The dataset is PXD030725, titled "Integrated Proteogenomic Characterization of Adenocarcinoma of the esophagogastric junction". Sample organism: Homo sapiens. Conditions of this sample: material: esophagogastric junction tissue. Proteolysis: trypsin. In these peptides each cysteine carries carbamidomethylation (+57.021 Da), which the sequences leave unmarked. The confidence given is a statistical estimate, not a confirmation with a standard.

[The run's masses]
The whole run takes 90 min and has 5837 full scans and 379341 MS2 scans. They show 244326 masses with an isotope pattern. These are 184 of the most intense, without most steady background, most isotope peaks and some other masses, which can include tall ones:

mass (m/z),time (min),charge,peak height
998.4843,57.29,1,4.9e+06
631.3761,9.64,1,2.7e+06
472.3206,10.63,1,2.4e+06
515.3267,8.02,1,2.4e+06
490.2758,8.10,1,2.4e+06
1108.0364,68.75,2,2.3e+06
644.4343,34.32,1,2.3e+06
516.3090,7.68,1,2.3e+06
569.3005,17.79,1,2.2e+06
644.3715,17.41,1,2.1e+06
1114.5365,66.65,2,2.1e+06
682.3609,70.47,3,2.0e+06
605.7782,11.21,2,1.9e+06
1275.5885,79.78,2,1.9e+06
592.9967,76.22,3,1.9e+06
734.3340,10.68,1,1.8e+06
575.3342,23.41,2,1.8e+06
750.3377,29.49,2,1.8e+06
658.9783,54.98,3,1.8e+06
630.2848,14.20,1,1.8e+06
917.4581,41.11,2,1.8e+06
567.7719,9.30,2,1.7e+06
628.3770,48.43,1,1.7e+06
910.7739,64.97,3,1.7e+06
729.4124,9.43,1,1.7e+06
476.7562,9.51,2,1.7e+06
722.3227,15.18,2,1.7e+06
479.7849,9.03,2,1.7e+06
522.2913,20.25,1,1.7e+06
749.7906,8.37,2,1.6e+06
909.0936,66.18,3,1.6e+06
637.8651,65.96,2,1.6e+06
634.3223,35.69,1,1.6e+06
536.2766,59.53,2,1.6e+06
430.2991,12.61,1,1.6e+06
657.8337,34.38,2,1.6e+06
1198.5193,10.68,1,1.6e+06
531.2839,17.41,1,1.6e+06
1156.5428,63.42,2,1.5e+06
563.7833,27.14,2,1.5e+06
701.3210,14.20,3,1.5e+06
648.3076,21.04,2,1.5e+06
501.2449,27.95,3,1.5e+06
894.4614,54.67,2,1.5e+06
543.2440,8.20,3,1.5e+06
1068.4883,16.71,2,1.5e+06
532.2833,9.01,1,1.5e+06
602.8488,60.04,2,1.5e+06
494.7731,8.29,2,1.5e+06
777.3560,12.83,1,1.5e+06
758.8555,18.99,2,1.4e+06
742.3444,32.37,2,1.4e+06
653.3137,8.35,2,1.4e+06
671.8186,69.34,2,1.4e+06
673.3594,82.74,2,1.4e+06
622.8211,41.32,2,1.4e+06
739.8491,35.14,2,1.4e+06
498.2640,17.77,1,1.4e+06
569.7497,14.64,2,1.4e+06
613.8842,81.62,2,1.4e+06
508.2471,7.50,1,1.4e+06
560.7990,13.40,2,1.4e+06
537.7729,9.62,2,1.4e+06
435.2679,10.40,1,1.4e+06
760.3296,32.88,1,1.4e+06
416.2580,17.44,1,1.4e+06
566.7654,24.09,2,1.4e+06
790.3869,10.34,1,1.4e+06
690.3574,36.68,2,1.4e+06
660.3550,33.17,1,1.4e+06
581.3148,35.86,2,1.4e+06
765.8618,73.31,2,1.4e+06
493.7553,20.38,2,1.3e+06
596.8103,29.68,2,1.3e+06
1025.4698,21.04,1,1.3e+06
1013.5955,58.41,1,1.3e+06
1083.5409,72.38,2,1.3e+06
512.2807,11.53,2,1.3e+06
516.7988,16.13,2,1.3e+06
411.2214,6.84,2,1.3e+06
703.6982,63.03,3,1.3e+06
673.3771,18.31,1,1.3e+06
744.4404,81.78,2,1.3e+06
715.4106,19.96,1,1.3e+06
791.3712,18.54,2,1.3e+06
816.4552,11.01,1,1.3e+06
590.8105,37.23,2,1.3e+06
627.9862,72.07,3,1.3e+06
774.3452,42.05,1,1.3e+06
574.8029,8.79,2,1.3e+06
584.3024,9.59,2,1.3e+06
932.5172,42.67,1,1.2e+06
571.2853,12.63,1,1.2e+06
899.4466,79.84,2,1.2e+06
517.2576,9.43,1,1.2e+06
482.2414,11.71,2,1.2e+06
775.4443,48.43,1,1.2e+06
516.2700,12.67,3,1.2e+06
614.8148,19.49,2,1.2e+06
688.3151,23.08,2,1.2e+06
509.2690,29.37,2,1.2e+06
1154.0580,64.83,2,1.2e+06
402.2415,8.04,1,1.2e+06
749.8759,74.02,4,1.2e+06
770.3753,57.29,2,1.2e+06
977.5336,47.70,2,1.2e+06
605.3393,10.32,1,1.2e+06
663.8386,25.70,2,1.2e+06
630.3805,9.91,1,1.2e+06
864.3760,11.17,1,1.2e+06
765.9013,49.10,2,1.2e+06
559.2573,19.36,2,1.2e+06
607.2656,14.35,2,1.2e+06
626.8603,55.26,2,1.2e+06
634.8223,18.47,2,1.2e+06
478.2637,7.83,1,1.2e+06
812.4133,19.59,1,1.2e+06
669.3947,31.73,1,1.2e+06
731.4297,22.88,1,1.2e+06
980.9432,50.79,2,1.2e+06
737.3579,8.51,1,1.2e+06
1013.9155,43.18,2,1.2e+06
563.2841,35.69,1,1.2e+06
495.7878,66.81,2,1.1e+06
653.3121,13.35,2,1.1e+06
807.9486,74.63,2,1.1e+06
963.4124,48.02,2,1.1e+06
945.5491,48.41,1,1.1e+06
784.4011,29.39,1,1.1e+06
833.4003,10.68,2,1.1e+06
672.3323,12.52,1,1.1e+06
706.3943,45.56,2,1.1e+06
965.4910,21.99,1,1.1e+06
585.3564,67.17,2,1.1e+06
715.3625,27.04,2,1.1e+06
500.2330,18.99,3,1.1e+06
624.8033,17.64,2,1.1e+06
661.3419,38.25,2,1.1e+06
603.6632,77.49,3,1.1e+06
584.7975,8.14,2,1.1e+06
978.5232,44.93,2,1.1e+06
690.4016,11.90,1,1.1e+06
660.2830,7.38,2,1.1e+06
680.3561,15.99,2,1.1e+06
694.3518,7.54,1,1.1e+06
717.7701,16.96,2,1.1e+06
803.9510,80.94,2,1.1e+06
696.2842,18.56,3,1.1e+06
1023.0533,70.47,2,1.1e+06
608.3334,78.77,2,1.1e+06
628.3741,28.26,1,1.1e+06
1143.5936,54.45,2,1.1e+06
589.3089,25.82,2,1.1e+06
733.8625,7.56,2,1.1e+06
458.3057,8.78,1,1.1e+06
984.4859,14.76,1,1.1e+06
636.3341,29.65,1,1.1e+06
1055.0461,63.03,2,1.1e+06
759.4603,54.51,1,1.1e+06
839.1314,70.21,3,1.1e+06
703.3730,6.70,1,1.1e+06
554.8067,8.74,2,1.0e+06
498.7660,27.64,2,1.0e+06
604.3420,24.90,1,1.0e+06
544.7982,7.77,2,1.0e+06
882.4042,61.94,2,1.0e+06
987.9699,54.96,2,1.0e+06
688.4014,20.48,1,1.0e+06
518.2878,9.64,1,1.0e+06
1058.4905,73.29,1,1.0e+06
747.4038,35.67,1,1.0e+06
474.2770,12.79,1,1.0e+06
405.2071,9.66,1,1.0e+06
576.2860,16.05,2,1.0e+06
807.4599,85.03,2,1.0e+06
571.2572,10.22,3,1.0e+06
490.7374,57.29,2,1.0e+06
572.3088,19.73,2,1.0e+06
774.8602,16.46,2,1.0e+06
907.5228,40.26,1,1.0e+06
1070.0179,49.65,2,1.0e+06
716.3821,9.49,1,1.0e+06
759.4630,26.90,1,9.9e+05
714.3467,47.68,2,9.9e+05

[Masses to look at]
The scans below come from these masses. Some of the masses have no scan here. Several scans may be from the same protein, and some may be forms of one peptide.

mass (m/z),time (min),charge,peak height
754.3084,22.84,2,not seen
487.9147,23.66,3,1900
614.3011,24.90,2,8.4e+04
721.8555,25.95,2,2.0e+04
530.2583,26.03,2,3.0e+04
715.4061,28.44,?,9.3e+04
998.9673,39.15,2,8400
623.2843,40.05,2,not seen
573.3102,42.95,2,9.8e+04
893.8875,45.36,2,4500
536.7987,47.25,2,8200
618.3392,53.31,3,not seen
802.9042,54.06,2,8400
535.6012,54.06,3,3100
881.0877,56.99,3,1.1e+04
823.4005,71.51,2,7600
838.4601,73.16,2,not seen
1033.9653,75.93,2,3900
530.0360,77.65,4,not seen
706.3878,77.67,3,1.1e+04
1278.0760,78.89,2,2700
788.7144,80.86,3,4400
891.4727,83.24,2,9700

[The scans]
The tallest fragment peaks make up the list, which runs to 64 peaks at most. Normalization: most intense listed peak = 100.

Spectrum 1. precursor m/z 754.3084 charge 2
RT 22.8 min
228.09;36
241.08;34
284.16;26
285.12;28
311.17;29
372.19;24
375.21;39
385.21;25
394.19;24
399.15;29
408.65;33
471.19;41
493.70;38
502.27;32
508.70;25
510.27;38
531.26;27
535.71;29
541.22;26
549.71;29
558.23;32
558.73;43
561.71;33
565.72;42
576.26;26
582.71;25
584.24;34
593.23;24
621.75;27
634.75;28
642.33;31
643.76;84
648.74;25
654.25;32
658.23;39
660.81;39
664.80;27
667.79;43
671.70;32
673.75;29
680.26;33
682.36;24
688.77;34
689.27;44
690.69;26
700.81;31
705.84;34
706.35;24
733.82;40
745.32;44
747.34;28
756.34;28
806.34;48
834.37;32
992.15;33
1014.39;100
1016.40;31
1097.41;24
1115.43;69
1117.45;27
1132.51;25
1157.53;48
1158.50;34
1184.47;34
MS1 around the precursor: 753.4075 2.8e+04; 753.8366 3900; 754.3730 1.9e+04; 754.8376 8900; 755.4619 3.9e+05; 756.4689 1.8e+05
Annotated peaks: 1014.39 (b10), 1115.43 (b11), 558.23 (b11^2+), 688.77 (b13^2+), 1097.41 (b11-H2O), 689.27 (b13^2+ isotope)
Best match: ACSHSEDAGVTCTL (uncertain)

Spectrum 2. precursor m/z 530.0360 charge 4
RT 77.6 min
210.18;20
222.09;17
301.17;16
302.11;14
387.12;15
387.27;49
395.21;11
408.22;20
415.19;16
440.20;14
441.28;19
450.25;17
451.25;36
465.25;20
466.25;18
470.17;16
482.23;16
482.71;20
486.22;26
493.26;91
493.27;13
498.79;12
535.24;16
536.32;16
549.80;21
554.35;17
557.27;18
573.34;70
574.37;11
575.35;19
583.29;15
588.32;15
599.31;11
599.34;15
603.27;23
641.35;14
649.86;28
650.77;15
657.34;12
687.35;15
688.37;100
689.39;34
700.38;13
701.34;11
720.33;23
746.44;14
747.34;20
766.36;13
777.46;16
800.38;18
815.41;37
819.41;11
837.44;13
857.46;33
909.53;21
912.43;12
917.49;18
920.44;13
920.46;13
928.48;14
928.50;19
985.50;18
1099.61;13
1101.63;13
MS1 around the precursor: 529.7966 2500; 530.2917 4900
Annotated peaks: 387.27 (y3), 573.34 (y4), 688.37 (y5), 819.41 (y6), 920.46 (y7), 450.25 (b5), 700.38 (b7), 815.41 (b8), 408.22 (b8^2+), 928.50 (b9), 985.50 (b10), 493.26 (b10^2+), 549.80 (b11^2+), 599.34 (b12^2+), 649.86 (b13^2+), 415.19 (internal DWL)
Best match: GAALHLHDIGIVTMDWLVR (secure)

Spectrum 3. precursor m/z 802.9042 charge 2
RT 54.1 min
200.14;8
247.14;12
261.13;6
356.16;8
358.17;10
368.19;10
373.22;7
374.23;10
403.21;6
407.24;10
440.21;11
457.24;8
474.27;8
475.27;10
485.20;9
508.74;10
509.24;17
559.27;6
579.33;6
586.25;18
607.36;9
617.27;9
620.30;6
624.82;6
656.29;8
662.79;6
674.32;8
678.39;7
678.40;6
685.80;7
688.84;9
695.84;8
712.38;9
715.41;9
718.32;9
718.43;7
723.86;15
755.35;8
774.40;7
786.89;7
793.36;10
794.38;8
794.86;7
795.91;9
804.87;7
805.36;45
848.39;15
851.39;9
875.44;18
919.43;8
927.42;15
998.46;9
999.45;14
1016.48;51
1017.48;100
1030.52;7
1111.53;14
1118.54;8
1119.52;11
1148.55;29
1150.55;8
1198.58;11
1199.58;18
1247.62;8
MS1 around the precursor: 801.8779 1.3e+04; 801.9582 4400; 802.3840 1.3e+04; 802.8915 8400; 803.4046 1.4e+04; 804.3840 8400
Annotated peaks: 927.42 (y7), 998.46 (y8), 1111.53 (y9), 1198.58 (y10), 774.40 (y13^2+), 407.24 (b4), 607.36 (b6), 678.39 (b7), 794.38 (parent-NH3^2+)
Best match: GHVLSLALQMYGCR (uncertain)

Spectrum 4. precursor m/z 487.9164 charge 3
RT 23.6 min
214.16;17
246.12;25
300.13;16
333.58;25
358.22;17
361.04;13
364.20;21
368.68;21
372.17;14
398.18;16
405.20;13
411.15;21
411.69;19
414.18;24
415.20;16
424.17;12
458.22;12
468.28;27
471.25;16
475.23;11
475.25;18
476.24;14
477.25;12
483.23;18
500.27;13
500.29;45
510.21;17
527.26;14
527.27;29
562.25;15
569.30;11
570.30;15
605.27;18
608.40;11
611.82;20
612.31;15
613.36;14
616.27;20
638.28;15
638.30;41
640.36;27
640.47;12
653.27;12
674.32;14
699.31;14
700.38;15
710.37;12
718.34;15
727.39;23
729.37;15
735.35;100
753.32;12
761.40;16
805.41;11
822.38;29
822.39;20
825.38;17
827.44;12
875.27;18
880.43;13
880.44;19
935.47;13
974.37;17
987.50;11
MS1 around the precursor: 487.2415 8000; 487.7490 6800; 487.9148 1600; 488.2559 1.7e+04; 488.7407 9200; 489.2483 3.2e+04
Annotated peaks: 475.25 (y3), 638.30 (y4), 735.35 (y5), 822.39 (y6), 935.47 (y7), 414.18 (b3), 527.27 (b4), 640.36 (b5), 727.39 (b6), 364.20 (b6^2+), 987.50 (b8), 458.22 (y3-NH3), 718.34 (y5-NH3), 710.37 (b6-NH3), 398.18 (internal PYH)
Best match: RPCLISPYHYR (secure)

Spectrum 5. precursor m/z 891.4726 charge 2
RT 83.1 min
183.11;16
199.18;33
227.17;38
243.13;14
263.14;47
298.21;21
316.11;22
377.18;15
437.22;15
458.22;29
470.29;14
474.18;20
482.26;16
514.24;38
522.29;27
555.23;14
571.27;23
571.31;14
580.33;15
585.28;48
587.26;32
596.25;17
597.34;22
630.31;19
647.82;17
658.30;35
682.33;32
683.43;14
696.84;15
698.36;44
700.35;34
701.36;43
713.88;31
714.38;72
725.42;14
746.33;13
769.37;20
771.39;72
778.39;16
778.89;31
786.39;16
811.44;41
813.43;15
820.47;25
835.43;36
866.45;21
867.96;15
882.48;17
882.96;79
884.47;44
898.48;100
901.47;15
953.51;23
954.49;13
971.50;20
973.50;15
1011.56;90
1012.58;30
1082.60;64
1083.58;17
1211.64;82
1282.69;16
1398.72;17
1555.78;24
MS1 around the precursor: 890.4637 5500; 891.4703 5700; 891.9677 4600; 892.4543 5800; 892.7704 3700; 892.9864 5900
Annotated peaks: 263.14 (y2), 377.18 (y3), 514.24 (y4), 585.28 (y5), 698.36 (y6), 811.44 (y7), 898.48 (y8), 1011.56 (y9), 1082.60 (y10), 1211.64 (y11), 1282.69 (y12), 1555.78 (y15), 778.39 (y15^2+), 227.17 (b2), 298.21 (b3), 571.31 (b6), 700.35 (b7), 771.39 (b8), 884.47 (b9), 971.50 (b10), 769.37 (y15-H2O^2+), 482.26 (b5-H2O), 682.33 (b7-H2O), 866.45 (b9-H2O), 953.51 (b10-H2O), 199.18 (a2), 882.48 (parent-H2O^2+), 882.96 (parent-NH3^2+)
Best match: LLASDAEALSLLAHNPF (secure)

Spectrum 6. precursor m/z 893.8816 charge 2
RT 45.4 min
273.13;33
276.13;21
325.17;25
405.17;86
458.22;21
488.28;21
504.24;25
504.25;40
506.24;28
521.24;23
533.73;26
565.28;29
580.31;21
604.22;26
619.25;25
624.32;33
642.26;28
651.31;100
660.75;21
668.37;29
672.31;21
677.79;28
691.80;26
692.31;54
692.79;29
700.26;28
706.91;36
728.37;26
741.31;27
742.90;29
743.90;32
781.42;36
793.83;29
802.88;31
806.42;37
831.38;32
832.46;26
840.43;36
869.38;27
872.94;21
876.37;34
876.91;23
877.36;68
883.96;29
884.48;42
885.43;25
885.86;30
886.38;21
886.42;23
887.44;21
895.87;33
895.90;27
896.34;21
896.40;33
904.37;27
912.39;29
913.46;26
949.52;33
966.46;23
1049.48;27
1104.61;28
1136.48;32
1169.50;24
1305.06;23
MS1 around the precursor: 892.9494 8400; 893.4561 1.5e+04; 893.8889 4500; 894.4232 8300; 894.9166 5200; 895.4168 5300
Annotated peaks: 521.24 (y4), 876.37 (y7), 642.26 (y10^2+), 691.80 (y11^2+), 276.13 (b2), 405.17 (b3), 504.24 (b4), 651.31 (b5)
Best match: FQEVFMEHMSNMEK (probable)

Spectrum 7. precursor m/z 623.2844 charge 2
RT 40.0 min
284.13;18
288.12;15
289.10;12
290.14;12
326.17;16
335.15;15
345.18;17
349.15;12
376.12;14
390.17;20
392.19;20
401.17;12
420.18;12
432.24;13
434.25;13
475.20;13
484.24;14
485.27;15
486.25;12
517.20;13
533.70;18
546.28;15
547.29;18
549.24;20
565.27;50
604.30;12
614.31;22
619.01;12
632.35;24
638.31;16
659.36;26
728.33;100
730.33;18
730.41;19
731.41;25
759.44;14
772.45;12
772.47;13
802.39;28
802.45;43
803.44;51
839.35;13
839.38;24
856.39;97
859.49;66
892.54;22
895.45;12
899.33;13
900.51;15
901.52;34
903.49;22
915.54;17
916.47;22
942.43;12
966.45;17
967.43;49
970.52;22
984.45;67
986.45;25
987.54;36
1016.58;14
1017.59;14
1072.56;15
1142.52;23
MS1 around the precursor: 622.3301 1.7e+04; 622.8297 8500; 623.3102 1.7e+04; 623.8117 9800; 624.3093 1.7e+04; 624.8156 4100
Annotated peaks: 290.14 (y2), 565.27 (y4), 728.33 (y5), 856.39 (y6), 984.45 (y7), 390.17 (b3), 401.17 (y3-NH3), 839.38 (y6-NH3), 420.18 (y6-NH3^2+), 966.45 (y7-H2O), 967.43 (y7-NH3)
Best match: NFQQYFQDR (secure)

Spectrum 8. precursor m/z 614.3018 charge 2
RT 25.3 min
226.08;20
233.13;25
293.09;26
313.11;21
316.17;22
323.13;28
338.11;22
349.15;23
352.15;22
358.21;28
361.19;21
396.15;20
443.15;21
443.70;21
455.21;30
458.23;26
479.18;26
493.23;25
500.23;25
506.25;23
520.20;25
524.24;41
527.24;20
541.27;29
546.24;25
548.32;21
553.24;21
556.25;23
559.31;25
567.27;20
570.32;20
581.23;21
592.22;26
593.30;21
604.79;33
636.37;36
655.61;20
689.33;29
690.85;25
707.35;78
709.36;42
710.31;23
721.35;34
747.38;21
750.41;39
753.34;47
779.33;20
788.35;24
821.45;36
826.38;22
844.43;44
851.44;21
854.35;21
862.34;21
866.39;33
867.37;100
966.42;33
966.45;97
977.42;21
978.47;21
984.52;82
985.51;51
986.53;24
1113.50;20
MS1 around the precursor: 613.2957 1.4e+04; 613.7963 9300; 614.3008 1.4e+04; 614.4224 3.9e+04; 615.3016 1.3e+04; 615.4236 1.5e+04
Annotated peaks: 636.37 (y5), 750.41 (y6), 821.45 (y7), 984.52 (y8), 226.08 (b2-H2O)
Best match: DQYANYVVQK (favoured)

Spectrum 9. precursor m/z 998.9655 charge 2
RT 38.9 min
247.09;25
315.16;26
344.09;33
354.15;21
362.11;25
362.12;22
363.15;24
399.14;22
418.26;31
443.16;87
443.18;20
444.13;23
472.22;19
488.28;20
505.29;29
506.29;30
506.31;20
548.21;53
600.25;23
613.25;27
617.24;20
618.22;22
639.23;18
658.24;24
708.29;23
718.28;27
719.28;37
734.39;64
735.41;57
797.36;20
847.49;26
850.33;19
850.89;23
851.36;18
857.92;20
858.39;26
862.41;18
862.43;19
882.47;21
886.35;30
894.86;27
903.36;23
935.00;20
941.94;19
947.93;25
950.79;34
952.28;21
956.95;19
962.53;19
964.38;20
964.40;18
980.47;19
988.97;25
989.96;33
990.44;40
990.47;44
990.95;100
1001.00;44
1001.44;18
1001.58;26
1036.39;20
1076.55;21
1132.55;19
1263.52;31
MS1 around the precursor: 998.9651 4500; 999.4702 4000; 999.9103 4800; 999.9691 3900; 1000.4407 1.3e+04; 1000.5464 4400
Annotated peaks: 418.26 (y4), 505.29 (y5), 734.39 (y7), 847.49 (y8), 962.53 (y9), 1076.55 (y10), 941.94 (y18^2+), 362.12 (b3), 548.21 (b5), 850.33 (b8), 1263.52 (b12), 488.28 (y5-NH3), 344.09 (b3-H2O), 443.16 (b4-H2O), 617.24 (b6-H2O), 618.22 (b6-NH3), 718.28 (b7-H2O), 903.36 (b9-H2O), 247.09 (a2), 989.96 (parent-H2O^2+), 990.44 (parent-NH3^2+), 990.47 (parent-H2O^2+ isotope)
Best match: NCSVSSTNANDITQSLTGK (secure)

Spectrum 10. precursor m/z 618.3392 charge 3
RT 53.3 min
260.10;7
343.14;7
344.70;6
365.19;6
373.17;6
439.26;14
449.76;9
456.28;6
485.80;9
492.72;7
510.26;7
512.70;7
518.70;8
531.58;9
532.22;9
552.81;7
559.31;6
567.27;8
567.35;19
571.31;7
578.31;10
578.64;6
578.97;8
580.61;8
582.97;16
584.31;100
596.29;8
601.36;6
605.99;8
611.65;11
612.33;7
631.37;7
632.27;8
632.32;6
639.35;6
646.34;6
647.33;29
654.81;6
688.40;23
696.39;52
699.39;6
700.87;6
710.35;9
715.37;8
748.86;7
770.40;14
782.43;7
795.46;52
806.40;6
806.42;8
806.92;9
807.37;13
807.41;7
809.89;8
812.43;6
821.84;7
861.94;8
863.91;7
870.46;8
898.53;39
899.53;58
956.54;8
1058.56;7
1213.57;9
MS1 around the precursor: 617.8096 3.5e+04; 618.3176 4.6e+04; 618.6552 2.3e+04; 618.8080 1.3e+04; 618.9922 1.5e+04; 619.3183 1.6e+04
Annotated peaks: 601.36 (y5), 688.40 (y6), 344.70 (y6^2+), 898.53 (y8), 1058.56 (y9), 567.35 (b5), 696.39 (b6), 795.46 (b7), 439.26 (internal DIPI)
Best match: KDIPIEVCPISNQVLK (probable)

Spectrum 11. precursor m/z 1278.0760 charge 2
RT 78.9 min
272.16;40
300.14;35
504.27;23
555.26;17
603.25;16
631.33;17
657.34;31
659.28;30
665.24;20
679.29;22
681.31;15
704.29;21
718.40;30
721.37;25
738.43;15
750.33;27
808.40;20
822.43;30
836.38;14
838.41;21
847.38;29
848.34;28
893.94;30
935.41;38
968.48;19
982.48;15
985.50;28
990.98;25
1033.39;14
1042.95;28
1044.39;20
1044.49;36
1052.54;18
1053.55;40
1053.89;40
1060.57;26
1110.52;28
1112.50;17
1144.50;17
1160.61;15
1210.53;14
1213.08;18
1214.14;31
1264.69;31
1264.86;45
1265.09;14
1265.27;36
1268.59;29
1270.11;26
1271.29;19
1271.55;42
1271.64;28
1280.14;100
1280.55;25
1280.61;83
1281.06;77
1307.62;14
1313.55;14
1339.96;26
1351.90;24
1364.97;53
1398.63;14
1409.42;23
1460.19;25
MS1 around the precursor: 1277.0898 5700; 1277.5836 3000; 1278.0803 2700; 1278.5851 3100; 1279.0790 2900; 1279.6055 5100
Annotated peaks: 555.26 (y4), 847.38 (y6), 603.25 (b6), 750.33 (b7), 935.41 (b9)
Best match: GAQAM[Oxidation]QFGQPLVFDMAYENYMK (uncertain)

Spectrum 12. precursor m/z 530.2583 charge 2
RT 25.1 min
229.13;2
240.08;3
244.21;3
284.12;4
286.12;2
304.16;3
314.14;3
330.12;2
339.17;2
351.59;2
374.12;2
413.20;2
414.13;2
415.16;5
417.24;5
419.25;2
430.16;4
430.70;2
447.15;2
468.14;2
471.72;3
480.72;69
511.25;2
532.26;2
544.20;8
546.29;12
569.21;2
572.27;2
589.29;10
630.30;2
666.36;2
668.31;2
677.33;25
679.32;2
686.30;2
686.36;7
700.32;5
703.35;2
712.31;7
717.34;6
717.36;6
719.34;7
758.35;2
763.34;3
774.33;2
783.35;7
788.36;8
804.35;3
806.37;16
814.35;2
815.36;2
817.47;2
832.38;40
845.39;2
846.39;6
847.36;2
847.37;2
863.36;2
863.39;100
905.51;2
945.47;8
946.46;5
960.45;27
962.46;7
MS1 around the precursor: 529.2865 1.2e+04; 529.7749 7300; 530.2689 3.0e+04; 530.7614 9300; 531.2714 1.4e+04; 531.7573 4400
Annotated peaks: 304.16 (y2), 417.24 (y3), 546.29 (y4), 677.33 (y5), 339.17 (y5^2+), 806.37 (y6), 863.39 (y7), 960.45 (y8), 480.72 (y8^2+), 788.36 (y6-H2O), 471.72 (y8-H2O^2+), 415.16 (internal PGEM), 544.20 (internal PGEME)
Best match: VPGEMEIER (secure)

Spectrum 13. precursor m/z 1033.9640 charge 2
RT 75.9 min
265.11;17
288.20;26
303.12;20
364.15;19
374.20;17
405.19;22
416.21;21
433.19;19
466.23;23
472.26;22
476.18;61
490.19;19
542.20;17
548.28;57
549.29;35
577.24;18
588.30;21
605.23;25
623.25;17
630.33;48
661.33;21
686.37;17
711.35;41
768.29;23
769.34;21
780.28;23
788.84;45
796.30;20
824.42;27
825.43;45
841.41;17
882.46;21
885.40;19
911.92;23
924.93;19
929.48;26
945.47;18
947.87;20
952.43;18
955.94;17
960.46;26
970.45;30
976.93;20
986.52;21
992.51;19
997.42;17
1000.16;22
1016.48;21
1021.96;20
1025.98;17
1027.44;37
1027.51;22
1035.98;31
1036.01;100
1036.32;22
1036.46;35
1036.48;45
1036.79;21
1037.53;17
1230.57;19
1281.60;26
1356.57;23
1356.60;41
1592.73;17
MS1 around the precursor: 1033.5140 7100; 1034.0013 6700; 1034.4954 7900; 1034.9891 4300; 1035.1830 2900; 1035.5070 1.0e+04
Annotated peaks: 288.20 (y2), 548.28 (y4), 711.35 (y5), 824.42 (y6), 1037.53 (y8), 1281.60 (y10), 924.93 (y14^2+), 476.18 (b4), 623.25 (b5), 1356.57 (b11), 605.23 (b5-H2O), 768.29 (b6-H2O)
Best match: SMQEFYEDNVLYMEIR (secure)

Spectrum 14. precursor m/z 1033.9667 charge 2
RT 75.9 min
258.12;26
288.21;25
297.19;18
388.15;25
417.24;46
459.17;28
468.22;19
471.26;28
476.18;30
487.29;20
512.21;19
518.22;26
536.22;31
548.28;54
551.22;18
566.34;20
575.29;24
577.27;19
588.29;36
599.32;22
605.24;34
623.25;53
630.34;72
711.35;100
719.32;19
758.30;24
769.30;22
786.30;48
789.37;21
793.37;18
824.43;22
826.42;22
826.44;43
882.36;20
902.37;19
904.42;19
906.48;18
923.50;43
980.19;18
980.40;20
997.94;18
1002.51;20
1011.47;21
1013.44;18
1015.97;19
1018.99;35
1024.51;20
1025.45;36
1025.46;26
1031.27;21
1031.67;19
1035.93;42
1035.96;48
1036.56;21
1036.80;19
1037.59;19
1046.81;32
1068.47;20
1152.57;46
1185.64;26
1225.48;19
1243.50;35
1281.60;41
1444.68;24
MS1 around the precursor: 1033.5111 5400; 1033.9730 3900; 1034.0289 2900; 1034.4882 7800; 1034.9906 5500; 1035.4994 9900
The same precursor as scan 13 and at about the same time. The peaks in common include that scan's b4, b5, y4, y5, y6 and y10.
Annotated peaks: 288.21 (y2), 417.24 (y3), 548.28 (y4), 711.35 (y5), 824.43 (y6), 923.50 (y7), 1152.57 (y9), 1281.60 (y10), 1444.68 (y11), 476.18 (b4), 623.25 (b5), 786.30 (b6), 1243.50 (b10), 906.48 (y7-NH3), 605.24 (b5-H2O), 769.30 (b6-NH3), 1225.48 (b10-H2O), 1025.45 (parent-NH3^2+), 536.22 (internal MQEF)
Best match: SMQEFYEDNVLYMEIR (secure)

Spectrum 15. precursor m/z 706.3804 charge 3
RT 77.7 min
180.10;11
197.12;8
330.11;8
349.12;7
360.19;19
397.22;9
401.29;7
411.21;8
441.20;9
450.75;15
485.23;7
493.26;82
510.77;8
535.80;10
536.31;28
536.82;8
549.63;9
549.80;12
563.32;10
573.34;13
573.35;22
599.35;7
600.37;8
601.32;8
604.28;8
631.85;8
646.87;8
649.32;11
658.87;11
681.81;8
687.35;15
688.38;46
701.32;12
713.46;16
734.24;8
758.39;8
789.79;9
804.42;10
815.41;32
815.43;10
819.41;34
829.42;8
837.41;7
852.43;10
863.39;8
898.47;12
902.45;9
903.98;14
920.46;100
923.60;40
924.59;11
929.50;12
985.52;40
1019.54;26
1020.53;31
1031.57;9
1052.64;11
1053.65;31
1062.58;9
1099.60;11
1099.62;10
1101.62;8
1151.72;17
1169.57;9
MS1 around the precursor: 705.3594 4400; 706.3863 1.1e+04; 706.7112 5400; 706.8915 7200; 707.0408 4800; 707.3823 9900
The same neutral mass as scan 2, at another charge and at about the same time. Shared peaks include scan 2's b10, b10^2+, b11^2+, b12^2+, y4, y5, y6 and y7.
Annotated peaks: 573.35 (y4), 688.38 (y5), 819.41 (y6), 920.46 (y7), 1019.54 (y8), 563.32 (b6), 815.41 (b8), 985.52 (b10), 493.26 (b10^2+), 549.80 (b11^2+), 599.35 (b12^2+), 902.45 (y7-H2O), 1020.53 (y8 isotope)
Best match: GAALHLHDIGIVTMDWLVR (probable)

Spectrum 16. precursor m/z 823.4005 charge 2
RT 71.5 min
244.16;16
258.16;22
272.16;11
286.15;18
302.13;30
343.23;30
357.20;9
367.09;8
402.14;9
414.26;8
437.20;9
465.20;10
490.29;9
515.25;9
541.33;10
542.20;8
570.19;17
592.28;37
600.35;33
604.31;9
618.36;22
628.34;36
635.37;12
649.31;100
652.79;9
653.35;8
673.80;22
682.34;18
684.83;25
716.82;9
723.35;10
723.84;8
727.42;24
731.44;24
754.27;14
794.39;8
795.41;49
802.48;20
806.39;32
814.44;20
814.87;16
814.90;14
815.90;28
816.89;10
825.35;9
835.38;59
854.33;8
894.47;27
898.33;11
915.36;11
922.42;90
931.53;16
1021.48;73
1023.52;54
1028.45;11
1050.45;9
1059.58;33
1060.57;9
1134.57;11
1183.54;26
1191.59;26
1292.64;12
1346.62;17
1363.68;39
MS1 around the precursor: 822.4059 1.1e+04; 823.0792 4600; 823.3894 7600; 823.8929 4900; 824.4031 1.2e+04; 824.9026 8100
Annotated peaks: 244.16 (y2), 343.23 (y3), 490.29 (y4), 618.36 (y5), 731.44 (y6), 802.48 (y7), 931.53 (y8), 1059.58 (y9), 915.36 (b8), 1028.45 (b9), 570.19 (b5-NH3), 898.33 (b8-NH3), 814.90 (parent-NH3^2+)
Best match: NN[Deamidated]GNWQEALQFVPK (probable); alternatively NNGN[Deamidated]WQEALQFVPK (outside chance); alternatively N[Deamidated]NGNWQEALQFVPK (outside chance)

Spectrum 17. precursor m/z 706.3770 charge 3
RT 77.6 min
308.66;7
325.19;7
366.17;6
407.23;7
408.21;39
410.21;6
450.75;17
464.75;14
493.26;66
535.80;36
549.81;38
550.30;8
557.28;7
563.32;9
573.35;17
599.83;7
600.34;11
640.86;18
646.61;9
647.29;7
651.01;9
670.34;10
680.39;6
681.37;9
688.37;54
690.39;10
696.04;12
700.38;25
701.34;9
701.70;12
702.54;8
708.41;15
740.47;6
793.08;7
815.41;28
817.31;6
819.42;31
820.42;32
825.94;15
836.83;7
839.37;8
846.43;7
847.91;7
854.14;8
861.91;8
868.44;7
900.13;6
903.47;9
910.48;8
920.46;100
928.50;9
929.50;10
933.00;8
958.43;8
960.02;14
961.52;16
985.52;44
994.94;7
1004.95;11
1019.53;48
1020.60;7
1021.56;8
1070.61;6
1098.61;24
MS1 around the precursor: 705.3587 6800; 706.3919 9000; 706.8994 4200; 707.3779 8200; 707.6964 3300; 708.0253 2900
Same neutral mass as scan 2, in a different charge state and at about the same time. Shared peaks include scan 2's b9, b10, b10^2+, b11^2+, y4, y5, y6 and y7.
Annotated peaks: 573.35 (y4), 688.37 (y5), 819.42 (y6), 410.21 (y6^2+), 920.46 (y7), 1019.53 (y8), 563.32 (b6), 700.38 (b7), 815.41 (b8), 408.21 (b8^2+), 928.50 (b9), 464.75 (b9^2+), 985.52 (b10), 493.26 (b10^2+), 1098.61 (b11), 549.81 (b11^2+), 825.94 (y14-NH3^2+), 1021.56 (y18-H2O^2+), 910.48 (b9-H2O), 640.86 (b13-H2O^2+), 1070.61 (a11), 366.17 (internal LHD), 820.42 (y6 isotope), 929.50 (b9 isotope)
Best match: GAALHLHDIGIVTMDWLVR (secure)

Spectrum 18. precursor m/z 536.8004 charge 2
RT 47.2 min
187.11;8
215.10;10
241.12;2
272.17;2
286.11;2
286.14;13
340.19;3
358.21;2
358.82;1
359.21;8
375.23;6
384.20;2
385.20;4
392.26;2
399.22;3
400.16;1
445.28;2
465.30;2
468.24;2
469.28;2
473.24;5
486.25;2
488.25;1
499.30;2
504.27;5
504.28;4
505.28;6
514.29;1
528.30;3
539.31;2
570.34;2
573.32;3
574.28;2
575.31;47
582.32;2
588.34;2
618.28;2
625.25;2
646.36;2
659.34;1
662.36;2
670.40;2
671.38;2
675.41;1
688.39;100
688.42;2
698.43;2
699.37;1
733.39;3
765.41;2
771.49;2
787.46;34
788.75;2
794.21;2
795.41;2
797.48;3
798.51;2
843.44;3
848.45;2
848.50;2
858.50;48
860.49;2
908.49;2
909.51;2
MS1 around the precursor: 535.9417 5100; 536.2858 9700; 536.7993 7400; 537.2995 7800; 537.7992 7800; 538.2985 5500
Annotated peaks: 375.23 (y3), 504.28 (y4), 575.31 (y5), 688.39 (y6), 787.46 (y7), 858.50 (y8), 215.10 (b2), 286.14 (b3), 385.20 (b4), 358.21 (y3-NH3), 670.40 (y6-H2O), 671.38 (y6-NH3), 187.11 (a2)
Best match: DVAVIAESIR (secure)

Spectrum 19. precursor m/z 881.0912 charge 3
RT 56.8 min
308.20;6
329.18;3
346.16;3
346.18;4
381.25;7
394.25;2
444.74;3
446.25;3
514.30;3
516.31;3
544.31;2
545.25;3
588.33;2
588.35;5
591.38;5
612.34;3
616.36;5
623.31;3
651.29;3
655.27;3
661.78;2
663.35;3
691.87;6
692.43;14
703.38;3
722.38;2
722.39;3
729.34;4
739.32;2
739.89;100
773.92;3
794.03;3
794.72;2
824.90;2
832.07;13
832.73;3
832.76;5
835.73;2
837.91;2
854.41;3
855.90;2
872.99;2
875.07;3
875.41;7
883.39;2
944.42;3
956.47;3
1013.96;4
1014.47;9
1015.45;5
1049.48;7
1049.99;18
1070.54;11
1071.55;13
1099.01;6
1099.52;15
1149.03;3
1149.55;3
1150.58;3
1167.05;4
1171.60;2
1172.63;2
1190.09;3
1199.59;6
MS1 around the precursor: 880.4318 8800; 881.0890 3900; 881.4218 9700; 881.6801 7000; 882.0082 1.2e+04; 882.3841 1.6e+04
Annotated peaks: 956.47 (y8), 651.29 (y11^2+), 854.41 (y15^2+), 1013.96 (y18^2+), 1049.48 (y19^2+), 1099.01 (y20^2+), 832.07 (y23^3+), 346.18 (b3), 544.31 (b5), 739.32 (y13-H2O^2+), 516.31 (a5), 875.41 (parent-NH3^3+), 1014.47 (y18^2+ isotope)
Best match: FPTVVAGFDLVGHEDTGHSLHDYK (probable)
Probably mixed in: LGLPPLTPEQQEALQK, 2+, precursor 881.49. Ions: 588.33 (y5), 591.38 (b6), 692.43 (b7), 1171.60 (y10)

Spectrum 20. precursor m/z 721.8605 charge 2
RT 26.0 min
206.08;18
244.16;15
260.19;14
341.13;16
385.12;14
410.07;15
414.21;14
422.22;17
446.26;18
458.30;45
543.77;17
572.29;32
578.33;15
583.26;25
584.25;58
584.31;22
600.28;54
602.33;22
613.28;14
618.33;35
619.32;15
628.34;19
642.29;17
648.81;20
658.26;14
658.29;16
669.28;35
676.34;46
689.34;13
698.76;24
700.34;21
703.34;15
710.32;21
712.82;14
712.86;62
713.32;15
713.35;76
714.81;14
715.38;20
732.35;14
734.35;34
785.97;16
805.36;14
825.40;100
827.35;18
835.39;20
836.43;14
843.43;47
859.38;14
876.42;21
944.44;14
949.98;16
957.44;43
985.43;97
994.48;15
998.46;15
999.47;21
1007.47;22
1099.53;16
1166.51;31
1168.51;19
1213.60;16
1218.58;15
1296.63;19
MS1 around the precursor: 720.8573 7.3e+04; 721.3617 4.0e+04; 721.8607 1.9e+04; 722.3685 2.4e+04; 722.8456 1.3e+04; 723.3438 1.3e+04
Annotated peaks: nothing assigned
Best match: no peptide assigned

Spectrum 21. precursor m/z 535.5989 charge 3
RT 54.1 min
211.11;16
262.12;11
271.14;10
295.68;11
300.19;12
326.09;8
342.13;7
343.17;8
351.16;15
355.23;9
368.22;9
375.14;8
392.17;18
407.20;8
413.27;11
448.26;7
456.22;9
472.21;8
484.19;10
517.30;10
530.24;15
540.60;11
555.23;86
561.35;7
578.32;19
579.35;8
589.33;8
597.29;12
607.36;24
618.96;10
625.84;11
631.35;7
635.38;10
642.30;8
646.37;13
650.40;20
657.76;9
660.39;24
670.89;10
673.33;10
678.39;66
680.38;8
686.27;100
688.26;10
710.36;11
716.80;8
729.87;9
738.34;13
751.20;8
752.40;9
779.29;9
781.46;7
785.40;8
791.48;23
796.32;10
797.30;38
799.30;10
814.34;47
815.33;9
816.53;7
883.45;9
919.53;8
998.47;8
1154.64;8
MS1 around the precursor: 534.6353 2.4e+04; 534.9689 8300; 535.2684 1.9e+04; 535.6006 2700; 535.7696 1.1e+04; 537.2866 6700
Annotated peaks: 392.17 (y3), 555.23 (y4), 686.27 (y5), 814.34 (y6), 998.47 (y8), 607.36 (b6), 678.39 (b7), 791.48 (b8), 919.53 (b9), 797.30 (y6-NH3), 660.39 (b7-H2O), 300.19 (internal VLS)
Best match: GHVLSLALQMYGCR (probable)

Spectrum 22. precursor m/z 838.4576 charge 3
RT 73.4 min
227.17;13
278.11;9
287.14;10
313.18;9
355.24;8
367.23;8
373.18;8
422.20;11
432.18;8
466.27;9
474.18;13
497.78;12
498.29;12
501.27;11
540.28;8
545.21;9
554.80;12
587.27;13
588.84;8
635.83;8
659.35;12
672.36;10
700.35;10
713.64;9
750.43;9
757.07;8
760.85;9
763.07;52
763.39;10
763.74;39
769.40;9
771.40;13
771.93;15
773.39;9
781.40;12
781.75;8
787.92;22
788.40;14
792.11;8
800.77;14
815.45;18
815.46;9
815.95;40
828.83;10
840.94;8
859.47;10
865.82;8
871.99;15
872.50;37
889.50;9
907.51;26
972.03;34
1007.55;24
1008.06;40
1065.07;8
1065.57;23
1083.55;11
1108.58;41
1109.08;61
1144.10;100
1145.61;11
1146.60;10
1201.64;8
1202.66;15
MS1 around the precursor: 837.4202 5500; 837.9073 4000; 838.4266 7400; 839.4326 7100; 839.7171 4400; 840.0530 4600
Against scan 5, this peptide measures about 731.42 Da heavier. The peaks in common include scan 5's b2, b7 and b8. Shifted by that mass, divided by the ion's charge: scan 5's y15^2+ to 1144.10 (y22^2+ here).
Annotated peaks: 750.43 (y7), 497.78 (y9^2+), 554.80 (y10^2+), 771.93 (y14^2+), 815.45 (y15^2+), 871.99 (y16^2+), 907.51 (y17^2+), 972.03 (y18^2+), 1007.55 (y19^2+), 1065.07 (y20^2+), 1108.58 (y21^2+), 1144.10 (y22^2+), 763.07 (y22^3+), 800.77 (y23^3+), 227.17 (b2), 700.35 (b7), 771.40 (b8), 367.23 (b4-H2O), 672.36 (a7), 373.18 (internal PFAG), 1008.06 (y19^2+ isotope), 1109.08 (y21^2+ isotope)
Best match: LLASDAEALSLLAHNPFAGRPPPR (secure)

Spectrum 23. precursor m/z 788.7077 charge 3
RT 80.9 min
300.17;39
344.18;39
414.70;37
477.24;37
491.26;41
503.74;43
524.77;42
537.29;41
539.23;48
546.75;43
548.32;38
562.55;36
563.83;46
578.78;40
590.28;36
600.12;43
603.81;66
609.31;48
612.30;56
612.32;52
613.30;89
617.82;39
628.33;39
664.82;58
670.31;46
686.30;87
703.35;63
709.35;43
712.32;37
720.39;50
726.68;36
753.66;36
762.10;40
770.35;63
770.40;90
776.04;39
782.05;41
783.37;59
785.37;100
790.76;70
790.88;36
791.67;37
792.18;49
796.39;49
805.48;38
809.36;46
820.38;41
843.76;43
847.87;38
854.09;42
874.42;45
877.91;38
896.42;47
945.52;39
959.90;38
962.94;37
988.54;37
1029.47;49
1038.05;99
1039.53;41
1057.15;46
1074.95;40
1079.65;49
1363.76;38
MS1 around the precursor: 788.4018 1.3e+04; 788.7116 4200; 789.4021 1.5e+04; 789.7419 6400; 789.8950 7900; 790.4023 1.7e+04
Annotated peaks: 539.23 (y4), 686.30 (y5), 785.37 (y6), 612.30 (b6), 770.35 (b8), 896.42 (y7-H2O), 809.36 (b9-H2O)
Best match: AAHFGQGTGPIWLNEVFCFGR (probable)

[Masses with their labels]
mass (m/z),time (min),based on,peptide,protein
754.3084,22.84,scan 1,ACSHSEDAGVTCTL (uncertain),"MSR1, if the peptide is right"
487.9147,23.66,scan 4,RPCLISPYHYR,LMF1
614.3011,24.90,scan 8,DQYANYVVQK (uncertain),"PUM1 (or a close relative), if the peptide is right"
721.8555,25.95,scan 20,unknown,-
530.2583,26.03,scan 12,VPGEMEIER,CYGB
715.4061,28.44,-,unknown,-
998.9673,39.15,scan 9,NCSVSSTNANDITQSLTGK,MSR1
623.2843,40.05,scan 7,NFQQYFQDR,LMF1
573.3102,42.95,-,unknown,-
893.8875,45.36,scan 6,FQEVFMEHMSNMEK,MSR1
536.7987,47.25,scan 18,DVAVIAESIR,ADA2
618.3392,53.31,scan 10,KDIPIEVCPISNQVLK,ADA2
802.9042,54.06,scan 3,GHVLSLALQMYGCR (uncertain),"PUM1, if the peptide is right"
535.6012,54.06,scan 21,GHVLSLALQMYGCR,PUM1
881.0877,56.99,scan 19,FPTVVAGFDLVGHEDTGHSLHDYK,ADA2
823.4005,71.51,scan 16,NN[Deamidated]GNWQEALQFVPK (site uncertain),TRMT10C
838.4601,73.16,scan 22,LLASDAEALSLLAHNPFAGRPPPR,LMF1
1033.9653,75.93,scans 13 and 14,SMQEFYEDNVLYMEIR,ADA2
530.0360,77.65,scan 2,GAALHLHDIGIVTMDWLVR,ADA2
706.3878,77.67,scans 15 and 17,GAALHLHDIGIVTMDWLVR,ADA2
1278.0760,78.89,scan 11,GAQAM[Oxidation]QFGQPLVFDMAYENYMK (uncertain),"TRMT10C, if the peptide is right"
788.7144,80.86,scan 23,AAHFGQGTGPIWLNEVFCFGR,MSR1
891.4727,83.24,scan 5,LLASDAEALSLLAHNPF,LMF1

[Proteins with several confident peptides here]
- Scans 2, 10, 13, 14, 15, 17, 18 and 19: 5 peptides of Adenosine deaminase 2 (ADA2, Q9NZK5). These scans cover residues 108-126, 231-246, 297-306, 315-338 and 401-416 of its 511 residues.
- Scans 4, 5, 7 and 22: 4 peptides of Lipase maturation factor 1 (LMF1, Q96S06). These scans cover residues 93-101, 451-461 and 487-510 of its 567 residues.
- Scans 6, 9 and 23: 3 peptides of Macrophage scavenger receptor types I and II (MSR1, P21757). These scans cover residues 82-100, 110-123 and 402-422 of its 451 residues. Scan 1 may belong here too.